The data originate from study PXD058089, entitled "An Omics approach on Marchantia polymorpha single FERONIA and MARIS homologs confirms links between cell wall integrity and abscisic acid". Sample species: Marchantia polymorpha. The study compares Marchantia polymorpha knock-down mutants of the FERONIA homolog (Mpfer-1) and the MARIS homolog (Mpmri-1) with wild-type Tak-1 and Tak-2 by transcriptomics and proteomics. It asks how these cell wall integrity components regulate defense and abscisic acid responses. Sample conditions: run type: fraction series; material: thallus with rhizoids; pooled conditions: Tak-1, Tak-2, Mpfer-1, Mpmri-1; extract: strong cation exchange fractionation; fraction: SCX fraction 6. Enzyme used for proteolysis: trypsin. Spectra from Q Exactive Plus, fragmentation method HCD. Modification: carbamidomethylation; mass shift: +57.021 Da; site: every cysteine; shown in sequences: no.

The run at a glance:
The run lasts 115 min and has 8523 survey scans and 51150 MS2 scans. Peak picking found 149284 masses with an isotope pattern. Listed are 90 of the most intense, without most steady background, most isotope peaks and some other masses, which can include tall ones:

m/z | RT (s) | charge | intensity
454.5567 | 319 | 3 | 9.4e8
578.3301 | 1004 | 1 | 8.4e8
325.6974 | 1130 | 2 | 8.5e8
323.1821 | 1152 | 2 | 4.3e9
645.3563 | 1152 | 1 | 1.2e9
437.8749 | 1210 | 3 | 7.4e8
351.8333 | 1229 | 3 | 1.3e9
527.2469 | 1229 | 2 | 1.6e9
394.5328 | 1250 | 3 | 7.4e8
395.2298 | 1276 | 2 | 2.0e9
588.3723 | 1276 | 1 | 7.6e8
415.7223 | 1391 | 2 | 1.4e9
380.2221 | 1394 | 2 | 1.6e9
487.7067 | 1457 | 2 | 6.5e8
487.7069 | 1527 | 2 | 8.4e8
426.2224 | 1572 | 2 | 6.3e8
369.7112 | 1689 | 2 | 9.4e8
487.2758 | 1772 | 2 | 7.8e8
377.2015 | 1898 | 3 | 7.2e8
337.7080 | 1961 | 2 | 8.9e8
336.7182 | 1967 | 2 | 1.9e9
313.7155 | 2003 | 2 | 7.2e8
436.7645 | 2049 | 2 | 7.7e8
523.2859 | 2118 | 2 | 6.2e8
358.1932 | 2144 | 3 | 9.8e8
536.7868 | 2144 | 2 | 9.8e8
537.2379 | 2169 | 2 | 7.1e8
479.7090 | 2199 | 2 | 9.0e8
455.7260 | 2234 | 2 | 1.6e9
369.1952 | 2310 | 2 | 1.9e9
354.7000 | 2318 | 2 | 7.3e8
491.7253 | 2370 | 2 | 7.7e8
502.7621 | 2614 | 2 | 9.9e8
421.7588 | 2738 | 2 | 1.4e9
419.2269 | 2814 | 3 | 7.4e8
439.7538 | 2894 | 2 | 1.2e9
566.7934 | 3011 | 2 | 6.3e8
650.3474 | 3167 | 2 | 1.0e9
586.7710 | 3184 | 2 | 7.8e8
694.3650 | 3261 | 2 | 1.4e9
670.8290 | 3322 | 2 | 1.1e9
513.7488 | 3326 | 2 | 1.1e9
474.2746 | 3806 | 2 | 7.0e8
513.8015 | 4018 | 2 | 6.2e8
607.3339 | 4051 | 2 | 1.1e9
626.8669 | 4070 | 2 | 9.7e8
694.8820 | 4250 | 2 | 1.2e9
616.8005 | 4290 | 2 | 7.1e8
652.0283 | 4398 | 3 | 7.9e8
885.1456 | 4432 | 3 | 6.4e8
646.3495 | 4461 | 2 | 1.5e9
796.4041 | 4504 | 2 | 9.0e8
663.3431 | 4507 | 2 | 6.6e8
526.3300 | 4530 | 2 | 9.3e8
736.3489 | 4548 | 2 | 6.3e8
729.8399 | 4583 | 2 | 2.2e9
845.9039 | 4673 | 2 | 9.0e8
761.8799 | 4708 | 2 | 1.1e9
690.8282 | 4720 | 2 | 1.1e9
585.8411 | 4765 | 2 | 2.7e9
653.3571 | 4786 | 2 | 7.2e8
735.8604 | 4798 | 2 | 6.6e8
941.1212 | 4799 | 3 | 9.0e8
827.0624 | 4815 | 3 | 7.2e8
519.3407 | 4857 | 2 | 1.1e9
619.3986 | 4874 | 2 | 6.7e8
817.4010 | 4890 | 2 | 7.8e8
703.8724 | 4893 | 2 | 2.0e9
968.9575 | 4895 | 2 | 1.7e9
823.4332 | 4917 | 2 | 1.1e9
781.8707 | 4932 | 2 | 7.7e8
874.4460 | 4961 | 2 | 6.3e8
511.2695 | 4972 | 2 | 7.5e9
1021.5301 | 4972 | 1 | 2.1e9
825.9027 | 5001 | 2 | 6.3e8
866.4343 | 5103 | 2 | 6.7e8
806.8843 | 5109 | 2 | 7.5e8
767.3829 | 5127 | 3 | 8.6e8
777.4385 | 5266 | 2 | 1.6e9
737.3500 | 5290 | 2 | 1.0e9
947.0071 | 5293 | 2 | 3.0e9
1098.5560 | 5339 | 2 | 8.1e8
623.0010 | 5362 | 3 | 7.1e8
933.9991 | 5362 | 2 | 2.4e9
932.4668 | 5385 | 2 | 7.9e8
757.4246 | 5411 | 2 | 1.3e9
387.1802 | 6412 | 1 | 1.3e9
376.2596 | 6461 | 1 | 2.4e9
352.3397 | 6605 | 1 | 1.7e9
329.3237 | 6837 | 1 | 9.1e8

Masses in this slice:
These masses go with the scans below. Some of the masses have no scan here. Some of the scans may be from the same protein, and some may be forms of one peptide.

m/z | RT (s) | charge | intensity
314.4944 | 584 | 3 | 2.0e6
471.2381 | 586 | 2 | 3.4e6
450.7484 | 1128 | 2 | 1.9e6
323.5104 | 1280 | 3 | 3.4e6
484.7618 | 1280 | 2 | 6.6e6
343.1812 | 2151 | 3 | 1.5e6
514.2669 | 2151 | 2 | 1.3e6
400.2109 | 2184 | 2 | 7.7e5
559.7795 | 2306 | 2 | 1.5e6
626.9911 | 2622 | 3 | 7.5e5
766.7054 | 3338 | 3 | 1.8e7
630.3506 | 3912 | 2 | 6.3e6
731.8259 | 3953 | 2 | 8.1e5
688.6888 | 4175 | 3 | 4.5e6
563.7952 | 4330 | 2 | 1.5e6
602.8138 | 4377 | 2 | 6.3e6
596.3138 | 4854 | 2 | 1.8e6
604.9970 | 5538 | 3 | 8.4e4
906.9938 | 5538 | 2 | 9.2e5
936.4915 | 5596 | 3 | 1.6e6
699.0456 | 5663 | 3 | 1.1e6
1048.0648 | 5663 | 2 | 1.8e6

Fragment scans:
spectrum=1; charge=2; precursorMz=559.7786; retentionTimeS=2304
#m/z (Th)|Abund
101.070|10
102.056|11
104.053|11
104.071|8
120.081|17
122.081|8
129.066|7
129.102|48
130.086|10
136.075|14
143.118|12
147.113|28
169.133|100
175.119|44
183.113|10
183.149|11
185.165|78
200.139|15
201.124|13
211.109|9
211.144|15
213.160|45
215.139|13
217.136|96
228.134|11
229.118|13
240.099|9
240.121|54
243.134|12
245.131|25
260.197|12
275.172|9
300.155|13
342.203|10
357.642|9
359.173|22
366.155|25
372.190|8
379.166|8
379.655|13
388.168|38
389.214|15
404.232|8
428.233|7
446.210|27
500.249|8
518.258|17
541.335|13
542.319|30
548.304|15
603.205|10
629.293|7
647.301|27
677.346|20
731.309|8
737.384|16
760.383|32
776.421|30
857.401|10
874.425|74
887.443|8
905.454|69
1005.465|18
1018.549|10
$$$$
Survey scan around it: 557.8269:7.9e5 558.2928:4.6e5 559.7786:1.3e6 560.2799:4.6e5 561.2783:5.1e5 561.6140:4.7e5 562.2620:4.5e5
Call: LMNLEENQK, 0.99
Source protein: CNH domain-containing protein (Mp_3g21320, A0AAF6B373)
Peak assignments:
y1	147.113
y2	275.172
y3	389.214
y4	518.258
y5	647.301
y6	760.383
y7	874.425
y8	1005.465
b2	245.131
b3	359.173
y1-H2O	129.102
y1-NH3	130.086
y3-NH3	372.190
y4-H2O	500.249
y5-H2O	629.293
y7-NH3	857.401
a2	217.136
imm. Q	101.070
imm. E	102.056
imm. M	104.053

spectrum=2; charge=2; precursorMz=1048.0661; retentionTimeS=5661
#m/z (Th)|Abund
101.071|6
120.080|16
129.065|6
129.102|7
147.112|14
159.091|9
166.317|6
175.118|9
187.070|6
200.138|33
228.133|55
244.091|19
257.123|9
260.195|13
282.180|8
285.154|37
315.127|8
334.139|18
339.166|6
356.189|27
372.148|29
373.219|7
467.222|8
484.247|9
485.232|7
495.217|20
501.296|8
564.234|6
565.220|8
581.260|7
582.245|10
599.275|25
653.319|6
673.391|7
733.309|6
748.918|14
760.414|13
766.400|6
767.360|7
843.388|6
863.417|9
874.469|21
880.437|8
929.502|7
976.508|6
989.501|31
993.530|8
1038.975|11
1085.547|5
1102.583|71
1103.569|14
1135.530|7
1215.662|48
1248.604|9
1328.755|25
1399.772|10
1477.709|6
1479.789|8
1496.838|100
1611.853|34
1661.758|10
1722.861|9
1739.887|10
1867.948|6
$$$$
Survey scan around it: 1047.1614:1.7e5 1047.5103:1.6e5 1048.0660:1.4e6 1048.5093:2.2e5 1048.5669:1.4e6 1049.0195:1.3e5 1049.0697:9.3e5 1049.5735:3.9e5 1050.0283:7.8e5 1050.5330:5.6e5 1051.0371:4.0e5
Call: NLGAQDPALILDNSNWILK, 0.99
Source protein: CNH domain-containing protein (Mp_3g21320, A0AAF6B373)
Peak assignments:
y1	147.112
y2	260.195
y5	673.391
y7	874.469
y8	989.501
y9	1102.583
y10	1215.662
y11	1328.755
y12	1399.772
y13	1496.838
y13++	748.918
y14	1611.853
b2	228.133
b3	285.154
b4	356.189
b5	484.247
b6	599.275
b8	767.360
b9	880.437
b10	993.530
y1-H2O	129.102
y9-NH3	1085.547
b4-NH3	339.166
b5-NH3	467.222
b6-H2O	581.260
b6-NH3	582.245
b9-NH3	863.417
b10-NH3	976.508
a2	200.138
GA internal	129.065
QD internal	244.091
GAQ internal	257.123
PAL internal	282.180
AQD internal	315.127
GAQD internal	372.148
imm. Q	101.071
imm. W	159.091

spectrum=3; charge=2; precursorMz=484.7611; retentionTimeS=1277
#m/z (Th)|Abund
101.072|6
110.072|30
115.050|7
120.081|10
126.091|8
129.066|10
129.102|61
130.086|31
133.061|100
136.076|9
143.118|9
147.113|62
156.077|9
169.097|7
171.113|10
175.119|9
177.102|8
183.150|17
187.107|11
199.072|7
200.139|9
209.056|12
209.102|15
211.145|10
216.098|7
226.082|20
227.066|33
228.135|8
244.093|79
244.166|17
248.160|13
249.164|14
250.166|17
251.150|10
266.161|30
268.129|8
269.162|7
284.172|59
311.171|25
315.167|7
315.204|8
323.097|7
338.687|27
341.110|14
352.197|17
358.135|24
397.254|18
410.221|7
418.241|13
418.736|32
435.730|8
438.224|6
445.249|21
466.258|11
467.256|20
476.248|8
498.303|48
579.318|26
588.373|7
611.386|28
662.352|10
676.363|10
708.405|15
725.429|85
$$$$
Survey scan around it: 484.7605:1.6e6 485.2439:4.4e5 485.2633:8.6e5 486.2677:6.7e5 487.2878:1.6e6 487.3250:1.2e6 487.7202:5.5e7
Call: DQNLTLHK, 0.99
Source protein: NPH3 domain-containing protein (Mp_5g17270, A0AAF6BJA3)
Peak assignments:
y1	147.113
y2	284.172
y3	397.254
y4	498.303
y5	611.386
y6	725.429
b2	244.093
b3	358.135
y1-H2O	129.102
y1-NH3	130.086
y2-H2O	266.161
y6-NH3	708.405
y7-H2O++	418.241
y7-NH3++	418.736
b2-H2O	226.082
b2-NH3	227.066
b3-NH3	341.110
a2	216.098
prec-NH3++	476.248
NL-CO internal	200.139
NL internal	228.135
LH internal	251.150
TLH internal	352.197
imm. Q	101.072
imm. H	110.072

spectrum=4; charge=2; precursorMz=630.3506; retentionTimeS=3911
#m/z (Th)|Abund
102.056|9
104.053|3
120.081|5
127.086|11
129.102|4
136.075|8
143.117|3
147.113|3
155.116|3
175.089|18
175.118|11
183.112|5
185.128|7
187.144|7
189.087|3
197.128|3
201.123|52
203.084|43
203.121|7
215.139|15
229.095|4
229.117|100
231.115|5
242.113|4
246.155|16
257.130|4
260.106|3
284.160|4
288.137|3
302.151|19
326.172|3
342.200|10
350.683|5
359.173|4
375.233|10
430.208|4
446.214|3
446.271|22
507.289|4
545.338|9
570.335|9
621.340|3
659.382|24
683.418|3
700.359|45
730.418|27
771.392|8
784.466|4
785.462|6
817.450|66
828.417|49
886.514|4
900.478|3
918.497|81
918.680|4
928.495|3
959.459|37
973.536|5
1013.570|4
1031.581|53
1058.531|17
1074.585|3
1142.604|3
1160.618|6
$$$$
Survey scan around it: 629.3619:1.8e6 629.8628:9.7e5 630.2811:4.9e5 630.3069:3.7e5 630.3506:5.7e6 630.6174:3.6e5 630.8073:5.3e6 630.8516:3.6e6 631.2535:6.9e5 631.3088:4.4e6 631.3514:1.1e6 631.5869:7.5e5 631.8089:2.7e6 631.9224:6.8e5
Call: VELTSANVASLR, 0.99
Source protein: NPH3 domain-containing protein (Mp_5g17270, A0AAF6BJA3)
Peak assignments:
y1	175.118
y3	375.233
y4	446.271
y5	545.338
y6	659.382
y7	730.418
y8	817.450
y9	918.497
y10	1031.581
y11	1160.618
b2	229.117
b3	342.200
y9-H2O	900.478
y10-H2O	1013.570
y10-H2O++	507.289
y11-H2O	1142.604
a2	201.123
prec-H2O++	621.340
LT-CO internal	187.144
TS internal	189.087
LT-H2O internal	197.128
LT internal	215.139
imm. E	102.056
Another precursor seems to contribute: AMVMGAPLEDAR, 2+, precursor 630.81. Ions: b2 203.084, y2 246.155, b3 302.151, y6 700.359, b8 771.392, y8 828.417, y9 959.459, y10 1058.531

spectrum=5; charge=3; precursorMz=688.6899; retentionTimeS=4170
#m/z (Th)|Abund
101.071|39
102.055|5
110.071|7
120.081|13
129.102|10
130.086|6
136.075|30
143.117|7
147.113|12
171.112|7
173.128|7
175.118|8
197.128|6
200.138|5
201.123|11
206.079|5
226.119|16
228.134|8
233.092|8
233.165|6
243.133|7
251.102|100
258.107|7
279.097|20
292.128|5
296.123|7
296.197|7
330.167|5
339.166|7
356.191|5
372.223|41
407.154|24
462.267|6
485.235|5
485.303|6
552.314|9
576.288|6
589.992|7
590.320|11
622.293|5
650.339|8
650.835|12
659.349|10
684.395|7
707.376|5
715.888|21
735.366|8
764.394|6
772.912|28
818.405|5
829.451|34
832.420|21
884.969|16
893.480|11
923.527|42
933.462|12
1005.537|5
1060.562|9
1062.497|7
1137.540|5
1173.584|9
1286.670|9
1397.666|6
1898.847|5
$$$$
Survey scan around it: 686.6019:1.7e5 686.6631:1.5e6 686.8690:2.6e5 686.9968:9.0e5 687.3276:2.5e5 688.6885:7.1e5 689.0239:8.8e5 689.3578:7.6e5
Call: DYQLNLQEHPAAAQLPQK, 0.99
Source protein: NPH3 domain-containing protein (Mp_5g17270, A0AAF6BJA3)
Peak assignments:
y1	147.113
y3	372.223
y4	485.303
y6	684.395
y9	923.527
y9++	462.267
y12++	659.349
y13++	715.888
y14++	772.912
y15++	829.451
y16++	893.480
b2	279.097
b3	407.154
y1-H2O	129.102
y1-NH3	130.086
y12-H2O++	650.339
y12-NH3++	650.835
y13-NH3++	707.376
y14-NH3++	764.394
y16-NH3++	884.969
a2	251.102
LN-CO internal	200.138
PQ internal	226.119
LN internal	228.134
QE internal	258.107
YQ internal	292.128
QLN internal	356.191
NLQE internal	485.235
PAAAQL internal	552.314
imm. Q	101.071
imm. E	102.055
imm. H	110.071
imm. Y	136.075

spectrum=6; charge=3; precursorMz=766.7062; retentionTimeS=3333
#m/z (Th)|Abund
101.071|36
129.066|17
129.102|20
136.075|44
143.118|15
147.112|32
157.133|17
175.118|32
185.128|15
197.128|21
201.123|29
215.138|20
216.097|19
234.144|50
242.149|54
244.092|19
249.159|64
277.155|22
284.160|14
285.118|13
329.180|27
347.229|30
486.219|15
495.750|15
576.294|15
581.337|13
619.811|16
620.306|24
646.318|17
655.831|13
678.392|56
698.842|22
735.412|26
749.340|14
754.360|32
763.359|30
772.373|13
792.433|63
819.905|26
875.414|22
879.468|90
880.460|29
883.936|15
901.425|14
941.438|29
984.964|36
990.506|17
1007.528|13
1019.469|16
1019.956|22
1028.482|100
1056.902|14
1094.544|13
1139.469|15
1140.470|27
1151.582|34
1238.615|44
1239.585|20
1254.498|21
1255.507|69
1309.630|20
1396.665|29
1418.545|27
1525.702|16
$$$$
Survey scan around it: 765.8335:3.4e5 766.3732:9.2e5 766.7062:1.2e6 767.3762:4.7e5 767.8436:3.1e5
Call: AGLSSDQLESASGSQSGGPPHLSK via the M+1 peak, 0.99
Source protein: CNH domain-containing protein (Mp_3g21320, A0AAF6B373)
Peak assignments:
y1	147.112
y2	234.144
y3	347.229
y5	581.337
y6	678.392
y7	735.412
y8	792.433
y9	879.468
y10	1007.528
y11	1094.544
y12	1151.582
y12++	576.294
y13	1238.615
y13++	619.811
y14	1309.630
y15	1396.665
y15++	698.842
y16	1525.702
y16++	763.359
y17++	819.905
y18++	883.936
y19++	941.438
y20++	984.964
y21++	1028.482
b2	129.066
b3	242.149
b4	329.180
b8	772.373
b9	901.425
y1-H2O	129.102
y10-NH3	990.506
y10-NH3++	495.750
y14-H2O++	646.318
y18-NH3++	875.414
y21-H2O++	1019.469
y21-NH3++	1019.956
b8-H2O	754.360
a2	101.071
LS internal	201.123
SQ internal	216.097
DQ internal	244.092
DQLE internal	486.219

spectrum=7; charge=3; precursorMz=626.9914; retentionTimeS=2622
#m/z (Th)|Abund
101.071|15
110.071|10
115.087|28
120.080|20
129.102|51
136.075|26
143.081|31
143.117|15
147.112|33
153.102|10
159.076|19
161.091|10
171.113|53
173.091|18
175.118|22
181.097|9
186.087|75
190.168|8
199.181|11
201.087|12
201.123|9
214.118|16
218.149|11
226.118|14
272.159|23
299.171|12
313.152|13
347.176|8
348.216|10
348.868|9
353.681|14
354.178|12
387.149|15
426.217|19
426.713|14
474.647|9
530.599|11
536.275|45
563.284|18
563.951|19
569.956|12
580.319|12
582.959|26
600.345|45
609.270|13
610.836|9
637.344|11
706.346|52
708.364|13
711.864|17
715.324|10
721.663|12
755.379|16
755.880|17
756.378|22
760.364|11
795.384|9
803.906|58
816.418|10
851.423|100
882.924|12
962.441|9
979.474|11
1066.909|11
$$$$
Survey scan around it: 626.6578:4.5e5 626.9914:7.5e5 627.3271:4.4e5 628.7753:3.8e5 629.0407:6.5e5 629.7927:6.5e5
Call: IGTPSSDKLQPQSSYAAK via the M+1 peak, 0.99
Source protein: NPH3 domain-containing protein (Mp_5g17270, A0AAF6BJA3)
Peak assignments:
y1	147.112
y2	218.149
y8	851.423
y8++	426.217
y9	979.474
y11++	610.836
y13++	711.864
y14++	755.379
y15++	803.906
y15+++	536.275
y16+++	569.956
b2	171.113
b3	272.159
b15++	795.384
y1-H2O	129.102
y2-NH3	201.123
b2-H2O	153.102
a2	143.117
PQS internal	313.152
QPQ internal	354.178
PSSD internal	387.149
imm. Q	101.071
imm. Y	136.075
y14++ isotope	755.880
y14++ 2nd isotope	756.378

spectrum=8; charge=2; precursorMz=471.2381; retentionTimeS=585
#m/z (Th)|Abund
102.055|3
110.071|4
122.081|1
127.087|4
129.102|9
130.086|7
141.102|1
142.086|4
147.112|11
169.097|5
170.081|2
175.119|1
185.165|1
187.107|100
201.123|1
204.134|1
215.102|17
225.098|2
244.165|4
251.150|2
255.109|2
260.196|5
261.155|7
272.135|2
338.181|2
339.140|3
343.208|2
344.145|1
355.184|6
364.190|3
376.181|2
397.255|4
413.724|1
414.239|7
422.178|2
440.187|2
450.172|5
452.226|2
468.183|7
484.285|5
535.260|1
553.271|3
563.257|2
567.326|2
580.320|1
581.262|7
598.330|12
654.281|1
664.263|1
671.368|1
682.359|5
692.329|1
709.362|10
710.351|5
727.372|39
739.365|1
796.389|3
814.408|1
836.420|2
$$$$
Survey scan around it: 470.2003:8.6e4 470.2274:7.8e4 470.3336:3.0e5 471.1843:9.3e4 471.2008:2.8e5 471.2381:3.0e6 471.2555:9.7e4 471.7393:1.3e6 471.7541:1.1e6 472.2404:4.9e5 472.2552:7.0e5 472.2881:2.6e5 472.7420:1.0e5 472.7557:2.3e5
Call: DVENSHIK, 0.99
Source protein: NPH3 domain-containing protein (Mp_5g17270, A0AAF6BJA3)
Peak assignments:
y1	147.112
y2	260.196
y3	397.255
y4	484.285
y5	598.330
y6	727.372
y6++	364.190
y7++	413.724
b2	215.102
b3	344.145
y1-H2O	129.102
y1-NH3	130.086
y5-H2O	580.320
y6-H2O	709.362
y6-NH3	710.351
y6-H2O++	355.184
b6-H2O	664.263
a2	187.107
SH internal	225.098
HI internal	251.150
SHI internal	338.181
NSH internal	339.140
NSHI internal	452.226
ENSH internal	468.183
imm. E	102.055
imm. H	110.071
Another precursor seems to contribute: DRPVVDGGK, 2+, precursor 471.75. Ions: y2 204.134, y3 261.155, b2 272.135, y4 376.181, b5 567.326, y7 671.368, b8 796.389

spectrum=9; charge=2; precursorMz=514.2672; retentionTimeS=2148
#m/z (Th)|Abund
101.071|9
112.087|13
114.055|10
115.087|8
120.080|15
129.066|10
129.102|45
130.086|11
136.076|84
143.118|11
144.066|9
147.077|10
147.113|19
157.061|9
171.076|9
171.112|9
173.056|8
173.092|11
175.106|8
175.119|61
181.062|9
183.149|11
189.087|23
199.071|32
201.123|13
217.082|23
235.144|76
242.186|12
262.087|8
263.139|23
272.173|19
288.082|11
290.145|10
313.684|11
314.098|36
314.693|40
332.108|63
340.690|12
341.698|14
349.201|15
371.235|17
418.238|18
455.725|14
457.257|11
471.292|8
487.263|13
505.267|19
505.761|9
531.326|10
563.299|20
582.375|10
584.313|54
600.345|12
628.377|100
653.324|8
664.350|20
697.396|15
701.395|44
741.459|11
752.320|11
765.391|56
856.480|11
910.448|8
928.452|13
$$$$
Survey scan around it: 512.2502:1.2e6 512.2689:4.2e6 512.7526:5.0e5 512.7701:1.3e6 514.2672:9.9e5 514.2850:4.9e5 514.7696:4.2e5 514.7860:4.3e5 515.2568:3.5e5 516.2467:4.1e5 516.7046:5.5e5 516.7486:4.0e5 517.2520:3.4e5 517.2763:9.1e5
Call: VYTTAM[Oxidation]IGR, 0.99
Source protein: CNH domain-containing protein (Mp_3g21320, A0AAF6B373)
Peak assignments:
y1	175.119
y5	563.299
y6	664.350
y7	765.391
y8	928.452
b2	263.139
y6-CH4SO	600.345
y7-CH4SO	701.395
y8-H2O	910.448
y8-H2O++	455.725
a2	235.144
prec-H2O++	505.267
imm. R-NH3	112.087
imm. Y	136.076

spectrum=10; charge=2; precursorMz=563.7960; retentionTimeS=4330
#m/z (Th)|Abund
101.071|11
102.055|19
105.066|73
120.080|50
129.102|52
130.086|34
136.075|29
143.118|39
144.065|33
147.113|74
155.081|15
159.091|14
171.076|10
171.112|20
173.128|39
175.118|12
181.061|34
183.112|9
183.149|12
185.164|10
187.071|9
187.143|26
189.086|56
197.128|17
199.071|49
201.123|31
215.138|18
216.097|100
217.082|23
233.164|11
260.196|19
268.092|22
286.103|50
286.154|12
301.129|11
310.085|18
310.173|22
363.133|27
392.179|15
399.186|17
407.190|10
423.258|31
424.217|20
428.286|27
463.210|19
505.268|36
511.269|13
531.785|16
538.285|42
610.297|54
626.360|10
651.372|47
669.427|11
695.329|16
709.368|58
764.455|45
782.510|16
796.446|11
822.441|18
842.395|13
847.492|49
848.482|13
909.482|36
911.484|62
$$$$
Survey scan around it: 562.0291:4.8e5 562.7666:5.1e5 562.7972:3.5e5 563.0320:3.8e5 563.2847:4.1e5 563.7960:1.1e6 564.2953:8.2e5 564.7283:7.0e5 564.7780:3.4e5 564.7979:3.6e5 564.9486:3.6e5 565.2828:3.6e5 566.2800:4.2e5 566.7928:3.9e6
Call: SQM[Oxidation]IIDYLK, 0.99
Source protein: CNH domain-containing protein (Mp_3g21320, A0AAF6B373)
Peak assignments:
y1	147.113
y2	260.196
y3	423.258
y4	538.285
y5	651.372
y6	764.455
y7	911.484
b2	216.097
b3	363.133
y1-H2O	129.102
y1-NH3	130.086
y7-CH4SO	847.492
y8-H2O++	511.269
b2-NH3	199.071
IDY internal	392.179
IIDY internal	505.268
imm. Q	101.071
imm. Y	136.075

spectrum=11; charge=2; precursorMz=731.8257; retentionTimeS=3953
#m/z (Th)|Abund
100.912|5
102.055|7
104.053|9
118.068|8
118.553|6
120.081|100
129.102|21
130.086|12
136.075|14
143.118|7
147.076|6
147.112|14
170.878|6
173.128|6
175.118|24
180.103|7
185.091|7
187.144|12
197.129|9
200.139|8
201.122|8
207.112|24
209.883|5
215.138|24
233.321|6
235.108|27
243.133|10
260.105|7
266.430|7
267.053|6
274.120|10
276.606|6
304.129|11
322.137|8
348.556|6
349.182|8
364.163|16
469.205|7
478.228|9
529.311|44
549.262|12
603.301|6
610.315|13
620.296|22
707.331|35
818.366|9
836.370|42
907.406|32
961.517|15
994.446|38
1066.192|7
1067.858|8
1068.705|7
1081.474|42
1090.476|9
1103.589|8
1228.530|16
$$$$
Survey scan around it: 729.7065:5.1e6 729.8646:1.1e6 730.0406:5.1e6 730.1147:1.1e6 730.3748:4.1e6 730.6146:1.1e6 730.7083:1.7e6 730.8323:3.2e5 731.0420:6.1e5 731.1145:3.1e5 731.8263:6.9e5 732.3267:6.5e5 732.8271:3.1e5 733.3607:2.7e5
Call: FSFSSAESAAESSR, 0.99
Source protein: CNH domain-containing protein (Mp_3g21320, A0AAF6B373)
Peak assignments:
y1	175.118
y3	349.182
y4	478.228
y5	549.262
y6	620.296
y7	707.331
y8	836.370
y9	907.406
y10	994.446
y11	1081.474
y12	1228.530
b2	235.108
b4	469.205
y8-H2O	818.366
b3-H2O	364.163
a2	207.112
SFS-H2O internal	304.129
SFS internal	322.137
imm. E	102.055
imm. F	120.081

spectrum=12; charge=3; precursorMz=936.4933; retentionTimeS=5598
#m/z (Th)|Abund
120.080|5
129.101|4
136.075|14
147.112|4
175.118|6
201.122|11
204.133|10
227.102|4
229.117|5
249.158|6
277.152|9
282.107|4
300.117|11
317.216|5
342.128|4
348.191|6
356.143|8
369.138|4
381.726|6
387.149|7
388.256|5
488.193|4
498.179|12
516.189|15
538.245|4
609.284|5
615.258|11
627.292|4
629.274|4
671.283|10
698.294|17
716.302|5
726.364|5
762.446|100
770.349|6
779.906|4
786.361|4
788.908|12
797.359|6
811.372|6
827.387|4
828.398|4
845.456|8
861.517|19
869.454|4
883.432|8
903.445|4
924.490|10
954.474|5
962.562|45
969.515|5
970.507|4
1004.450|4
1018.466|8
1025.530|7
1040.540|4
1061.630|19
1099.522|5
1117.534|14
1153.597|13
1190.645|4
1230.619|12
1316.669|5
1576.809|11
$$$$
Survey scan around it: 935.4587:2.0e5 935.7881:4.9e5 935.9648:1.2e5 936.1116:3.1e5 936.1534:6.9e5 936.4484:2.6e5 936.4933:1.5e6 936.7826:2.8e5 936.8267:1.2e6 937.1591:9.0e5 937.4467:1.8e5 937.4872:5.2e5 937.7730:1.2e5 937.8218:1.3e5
Call: IYAPEETVDVLPSDSEVTVPTYILR via the M+1 peak, 0.90
Source protein: CNH domain-containing protein (Mp_3g21320, A0AAF6B373)
Peak assignments:
y1	175.118
y6	762.446
y6++	381.726
y7	861.517
y8	962.562
y9	1061.630
y14	1576.809
y14++	788.908
y15++	845.456
b2	277.152
b3	348.191
b8	903.445
b9	1018.466
b10	1117.534
b11	1230.619
y14-H2O++	779.906
b7-H2O	786.361
b10-H2O	1099.522
a2	249.158
TV internal	201.122
PE internal	227.102
EV internal	229.117
PSD-H2O internal	282.107
PSD internal	300.117
PEE internal	356.143
PSDS internal	387.149
PSDSE internal	516.189
PSDSEV internal	615.258
PEETVD internal	671.283
imm. Y	136.075

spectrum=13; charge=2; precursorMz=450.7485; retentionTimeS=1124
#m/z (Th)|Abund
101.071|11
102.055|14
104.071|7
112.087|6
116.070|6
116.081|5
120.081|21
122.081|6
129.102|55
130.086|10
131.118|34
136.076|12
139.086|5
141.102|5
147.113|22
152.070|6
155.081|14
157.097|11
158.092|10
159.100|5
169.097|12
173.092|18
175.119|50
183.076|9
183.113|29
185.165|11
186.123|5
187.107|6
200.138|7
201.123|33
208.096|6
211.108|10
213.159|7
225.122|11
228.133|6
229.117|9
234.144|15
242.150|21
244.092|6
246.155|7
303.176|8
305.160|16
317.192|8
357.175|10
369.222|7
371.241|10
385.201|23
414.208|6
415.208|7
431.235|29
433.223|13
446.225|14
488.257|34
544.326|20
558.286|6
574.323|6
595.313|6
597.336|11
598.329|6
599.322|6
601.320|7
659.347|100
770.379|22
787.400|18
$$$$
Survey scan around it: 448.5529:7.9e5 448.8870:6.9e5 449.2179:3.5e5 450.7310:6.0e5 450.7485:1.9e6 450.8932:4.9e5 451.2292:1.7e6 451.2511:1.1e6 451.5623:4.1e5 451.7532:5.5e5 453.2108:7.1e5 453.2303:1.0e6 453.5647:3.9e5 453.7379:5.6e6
Call: LQDIQQR, 0.99
Source protein: CNH domain-containing protein (Mp_3g21320, A0AAF6B373)
Peak assignments:
y1	175.119
y2	303.176
y3	431.235
y4	544.326
y5	659.347
y6	787.400
b2	242.150
b3	357.175
b5	598.329
y1-NH3	158.092
y3-NH3	414.208
y6-NH3	770.379
y6-H2O++	385.201
b2-NH3	225.122
imm. Q	101.071
imm. R-NH3	112.087

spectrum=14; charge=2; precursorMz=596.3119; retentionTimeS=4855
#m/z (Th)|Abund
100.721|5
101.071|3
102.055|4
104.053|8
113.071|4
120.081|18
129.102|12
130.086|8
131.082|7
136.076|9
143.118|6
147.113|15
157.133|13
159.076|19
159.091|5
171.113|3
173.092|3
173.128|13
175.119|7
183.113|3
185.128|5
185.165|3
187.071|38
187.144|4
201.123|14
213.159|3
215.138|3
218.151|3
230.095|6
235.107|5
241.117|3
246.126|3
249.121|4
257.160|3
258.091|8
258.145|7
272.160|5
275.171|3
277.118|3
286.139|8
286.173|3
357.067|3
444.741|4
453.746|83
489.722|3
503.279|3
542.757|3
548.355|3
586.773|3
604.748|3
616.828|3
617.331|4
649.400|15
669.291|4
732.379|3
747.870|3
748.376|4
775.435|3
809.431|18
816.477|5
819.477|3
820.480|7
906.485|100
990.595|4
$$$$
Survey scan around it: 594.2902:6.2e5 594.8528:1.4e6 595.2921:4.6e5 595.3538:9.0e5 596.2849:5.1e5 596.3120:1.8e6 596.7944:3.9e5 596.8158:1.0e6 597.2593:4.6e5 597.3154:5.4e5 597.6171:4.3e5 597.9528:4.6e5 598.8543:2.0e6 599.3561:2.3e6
Call: DAVPCTFLLR, 0.90
Source protein: NPH3 domain-containing protein (Mp_5g17270, A0AAF6BJA3)
Peak assignments:
y1	175.119
y4	548.355
y5	649.400
y6	809.431
y7	906.485
y7++	453.746
y8++	503.279
b2	187.071
b3	286.139
y7-H2O++	444.741
a2	159.076
a3	258.145
AV-CO internal	143.118
AV internal	171.113
PC-CO internal	230.095
TF internal	249.121
PC internal	258.091
imm. F	120.081

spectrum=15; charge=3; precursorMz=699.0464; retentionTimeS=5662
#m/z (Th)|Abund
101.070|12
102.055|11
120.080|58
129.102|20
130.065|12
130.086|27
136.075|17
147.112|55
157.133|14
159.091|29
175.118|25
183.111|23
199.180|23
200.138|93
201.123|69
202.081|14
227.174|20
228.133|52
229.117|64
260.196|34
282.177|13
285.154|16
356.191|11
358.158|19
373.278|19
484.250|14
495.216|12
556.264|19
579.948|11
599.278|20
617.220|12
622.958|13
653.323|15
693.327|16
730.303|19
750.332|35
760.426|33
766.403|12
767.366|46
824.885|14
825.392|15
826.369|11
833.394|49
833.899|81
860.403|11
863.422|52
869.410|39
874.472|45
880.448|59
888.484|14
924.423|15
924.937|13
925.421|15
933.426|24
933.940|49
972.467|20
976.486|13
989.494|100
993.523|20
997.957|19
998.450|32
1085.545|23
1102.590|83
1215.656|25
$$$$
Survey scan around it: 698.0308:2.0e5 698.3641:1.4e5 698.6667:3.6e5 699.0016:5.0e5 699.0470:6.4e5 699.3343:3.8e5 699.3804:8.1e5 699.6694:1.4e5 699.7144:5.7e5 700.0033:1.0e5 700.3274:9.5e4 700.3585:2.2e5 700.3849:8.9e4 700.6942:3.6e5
The same neutral mass as scan 2, at another charge and at about the same time. The peaks in common include scan 2's b9, b10, y1, y2, y7, y8, y9 and y10.
Call: NLGAQDPALILDNSNWILK, 0.99
Source protein: CNH domain-containing protein (Mp_3g21320, A0AAF6B373)
Peak assignments:
y1	147.112
y2	260.196
y3	373.278
y6	760.426
y7	874.472
y8	989.494
y9	1102.590
y10	1215.656
b2	228.133
b3	285.154
b4	356.191
b5	484.250
b6	599.278
b8	767.366
b9	880.448
b10	993.523
y1-H2O	129.102
y1-NH3	130.086
y8-NH3	972.467
y9-NH3	1085.545
b8-NH3	750.332
b9-NH3	863.422
a2	200.138
LI-CO internal	199.180
LD-CO internal	201.123
NS internal	202.081
LI internal	227.174
LD internal	229.117
PAL internal	282.177
imm. Q	101.070
imm. W	159.091

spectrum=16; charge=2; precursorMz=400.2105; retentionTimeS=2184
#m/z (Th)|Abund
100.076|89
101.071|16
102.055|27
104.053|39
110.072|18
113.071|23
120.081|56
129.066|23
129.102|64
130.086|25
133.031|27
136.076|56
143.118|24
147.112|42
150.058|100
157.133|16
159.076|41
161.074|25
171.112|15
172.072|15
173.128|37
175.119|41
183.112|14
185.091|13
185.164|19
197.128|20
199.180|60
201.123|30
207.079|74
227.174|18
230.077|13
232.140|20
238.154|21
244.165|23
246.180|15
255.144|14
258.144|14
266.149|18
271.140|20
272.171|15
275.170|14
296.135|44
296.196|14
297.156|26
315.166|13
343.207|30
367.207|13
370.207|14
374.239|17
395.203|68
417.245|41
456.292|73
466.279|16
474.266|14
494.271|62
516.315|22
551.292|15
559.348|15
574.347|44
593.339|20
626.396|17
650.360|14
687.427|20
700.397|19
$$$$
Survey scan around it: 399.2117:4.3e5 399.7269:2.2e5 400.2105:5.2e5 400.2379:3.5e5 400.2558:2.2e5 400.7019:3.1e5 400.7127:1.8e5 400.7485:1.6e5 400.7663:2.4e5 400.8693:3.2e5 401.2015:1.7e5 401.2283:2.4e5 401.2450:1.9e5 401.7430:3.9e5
Call: TGHVVVGM, 0.99
Source protein: CNH domain-containing protein (Mp_3g21320, A0AAF6B373)
Peak assignments:
y1	150.058
y2	207.079
b2	159.076
b3	296.135
b4	395.203
b5	494.271
b6	593.339
b7	650.360
a4	367.207
a5	466.279
imm. M	104.053
imm. H	110.072
Another precursor seems to contribute: GDGLLAPR, 2+, precursor 399.73. Ions: y1 175.119, b3 230.077, y2 272.171, y3 343.207, y4 456.292, y6 626.396

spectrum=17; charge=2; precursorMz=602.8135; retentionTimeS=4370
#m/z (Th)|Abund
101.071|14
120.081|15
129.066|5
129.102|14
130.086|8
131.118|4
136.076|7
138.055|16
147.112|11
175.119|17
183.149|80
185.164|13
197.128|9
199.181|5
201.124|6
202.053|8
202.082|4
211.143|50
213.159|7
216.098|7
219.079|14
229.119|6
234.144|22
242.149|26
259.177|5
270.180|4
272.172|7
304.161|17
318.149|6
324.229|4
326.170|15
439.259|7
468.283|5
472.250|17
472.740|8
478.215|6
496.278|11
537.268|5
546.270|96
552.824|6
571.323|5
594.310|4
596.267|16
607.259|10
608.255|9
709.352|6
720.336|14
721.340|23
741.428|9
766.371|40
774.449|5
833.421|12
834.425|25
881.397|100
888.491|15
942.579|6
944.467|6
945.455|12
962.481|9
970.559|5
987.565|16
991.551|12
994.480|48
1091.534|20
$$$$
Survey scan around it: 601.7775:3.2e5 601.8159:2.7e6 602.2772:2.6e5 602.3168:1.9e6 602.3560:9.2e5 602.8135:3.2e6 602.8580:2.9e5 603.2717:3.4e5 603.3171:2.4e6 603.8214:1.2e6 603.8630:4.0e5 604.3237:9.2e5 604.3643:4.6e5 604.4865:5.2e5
Call: LPIDGLYEER, 0.99
Source protein: CNH domain-containing protein (Mp_3g21320, A0AAF6B373)
Peak assignments:
y1	175.119
y2	304.161
y4	596.267
y5	709.352
y6	766.371
y7	881.397
y8	994.480
y9	1091.534
y9++	546.270
b2	211.143
b3	324.229
b4	439.259
b5	496.278
y9-H2O++	537.268
a2	183.149
a5	468.283
ID-CO internal	201.124
ID internal	229.119
PID internal	326.170
imm. Y	136.076

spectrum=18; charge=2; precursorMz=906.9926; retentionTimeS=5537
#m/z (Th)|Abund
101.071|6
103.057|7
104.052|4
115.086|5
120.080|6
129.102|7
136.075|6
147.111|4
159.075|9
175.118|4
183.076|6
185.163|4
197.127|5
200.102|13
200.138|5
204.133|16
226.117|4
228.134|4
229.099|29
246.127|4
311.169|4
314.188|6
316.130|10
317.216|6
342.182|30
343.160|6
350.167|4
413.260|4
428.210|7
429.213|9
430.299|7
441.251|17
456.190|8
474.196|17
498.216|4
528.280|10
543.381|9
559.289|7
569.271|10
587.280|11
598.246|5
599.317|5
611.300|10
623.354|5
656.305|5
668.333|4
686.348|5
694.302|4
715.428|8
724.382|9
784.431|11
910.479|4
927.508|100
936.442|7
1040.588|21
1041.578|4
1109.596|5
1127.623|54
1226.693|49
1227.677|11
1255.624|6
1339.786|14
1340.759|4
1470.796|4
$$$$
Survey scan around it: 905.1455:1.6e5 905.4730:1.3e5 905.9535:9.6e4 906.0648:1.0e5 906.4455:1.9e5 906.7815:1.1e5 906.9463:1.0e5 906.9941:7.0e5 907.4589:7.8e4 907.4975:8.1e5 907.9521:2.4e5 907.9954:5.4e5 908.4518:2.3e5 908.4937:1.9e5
Call: SASPMIVSLPDGDLLLGK, 0.99
Source protein: CNH domain-containing protein (Mp_3g21320, A0AAF6B373)
Peak assignments:
y1	147.111
y2	204.133
y3	317.216
y4	430.299
y5	543.381
y7	715.428
y9	927.508
y10	1040.588
y11	1127.623
y12	1226.693
y13	1339.786
y14	1470.796
y15++	784.431
b2	159.075
b4	343.160
b5	474.196
b6	587.280
b7	686.348
y1-H2O	129.102
y9-NH3	910.479
b5-H2O	456.190
b6-H2O	569.271
b7-H2O	668.333
a6	559.289
PM internal	229.099
SPM internal	316.130
PMI internal	342.182
SPMI internal	429.213
PMIV internal	441.251
PDGDL internal	498.216
PMIVS internal	528.280
PDGDLL internal	611.300
imm. M	104.052

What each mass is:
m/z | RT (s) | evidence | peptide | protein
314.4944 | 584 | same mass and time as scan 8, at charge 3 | DVENSHIK | NPH3 domain-containing protein (A0AAF6BJA3)
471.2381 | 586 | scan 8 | DVENSHIK | NPH3 domain-containing protein (A0AAF6BJA3)
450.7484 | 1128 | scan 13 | LQDIQQR | CNH domain-containing protein (A0AAF6B373)
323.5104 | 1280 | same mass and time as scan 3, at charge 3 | DQNLTLHK | NPH3 domain-containing protein (A0AAF6BJA3)
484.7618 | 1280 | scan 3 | DQNLTLHK | NPH3 domain-containing protein (A0AAF6BJA3)
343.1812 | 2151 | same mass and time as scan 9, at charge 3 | VYTTAM[Oxidation]IGR | CNH domain-containing protein (A0AAF6B373)
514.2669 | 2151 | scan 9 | VYTTAM[Oxidation]IGR | CNH domain-containing protein (A0AAF6B373)
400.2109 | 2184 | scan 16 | TGHVVVGM | CNH domain-containing protein (A0AAF6B373)
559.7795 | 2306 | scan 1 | LMNLEENQK | CNH domain-containing protein (A0AAF6B373)
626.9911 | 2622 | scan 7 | IGTPSSDKLQPQSSYAAK via the M+1 peak | NPH3 domain-containing protein (A0AAF6BJA3)
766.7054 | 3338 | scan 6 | AGLSSDQLESASGSQSGGPPHLSK via the M+1 peak | CNH domain-containing protein (A0AAF6B373)
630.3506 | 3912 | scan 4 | VELTSANVASLR | NPH3 domain-containing protein (A0AAF6BJA3)
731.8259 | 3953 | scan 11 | FSFSSAESAAESSR | CNH domain-containing protein (A0AAF6B373)
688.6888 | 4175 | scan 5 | DYQLNLQEHPAAAQLPQK | NPH3 domain-containing protein (A0AAF6BJA3)
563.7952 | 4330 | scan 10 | SQM[Oxidation]IIDYLK | CNH domain-containing protein (A0AAF6B373)
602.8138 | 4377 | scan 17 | LPIDGLYEER | CNH domain-containing protein (A0AAF6B373)
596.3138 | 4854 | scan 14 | DAVPCTFLLR | NPH3 domain-containing protein (A0AAF6BJA3)
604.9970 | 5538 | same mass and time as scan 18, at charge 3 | SASPMIVSLPDGDLLLGK | CNH domain-containing protein (A0AAF6B373)
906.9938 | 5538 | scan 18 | SASPMIVSLPDGDLLLGK | CNH domain-containing protein (A0AAF6B373)
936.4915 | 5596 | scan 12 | IYAPEETVDVLPSDSEVTVPTYILR via the M+1 peak | CNH domain-containing protein (A0AAF6B373)
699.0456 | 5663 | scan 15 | NLGAQDPALILDNSNWILK | CNH domain-containing protein (A0AAF6B373)
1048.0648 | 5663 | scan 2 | NLGAQDPALILDNSNWILK | CNH domain-containing protein (A0AAF6B373)

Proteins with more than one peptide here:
- Scans 1, 2, 6, 9, 10, 11, 12, 13, 15, 16, 17 and 18: 11 peptides of CNH domain-containing protein (Mp_3g21320, A0AAF6B373). These scans cover residues 40-64, 194-211, 405-444, 591-618, 727-736, 770-778, 862-875 and 1011-1018 of its 1018 residues.
- Scans 3, 4, 5, 7, 8 and 14: 6 peptides of NPH3 domain-containing protein (Mp_5g17270, A0AAF6BJA3). These scans cover residues 113-120, 143-154, 377-386, 466-483, 500-507 and 926-943 of its 1016 residues.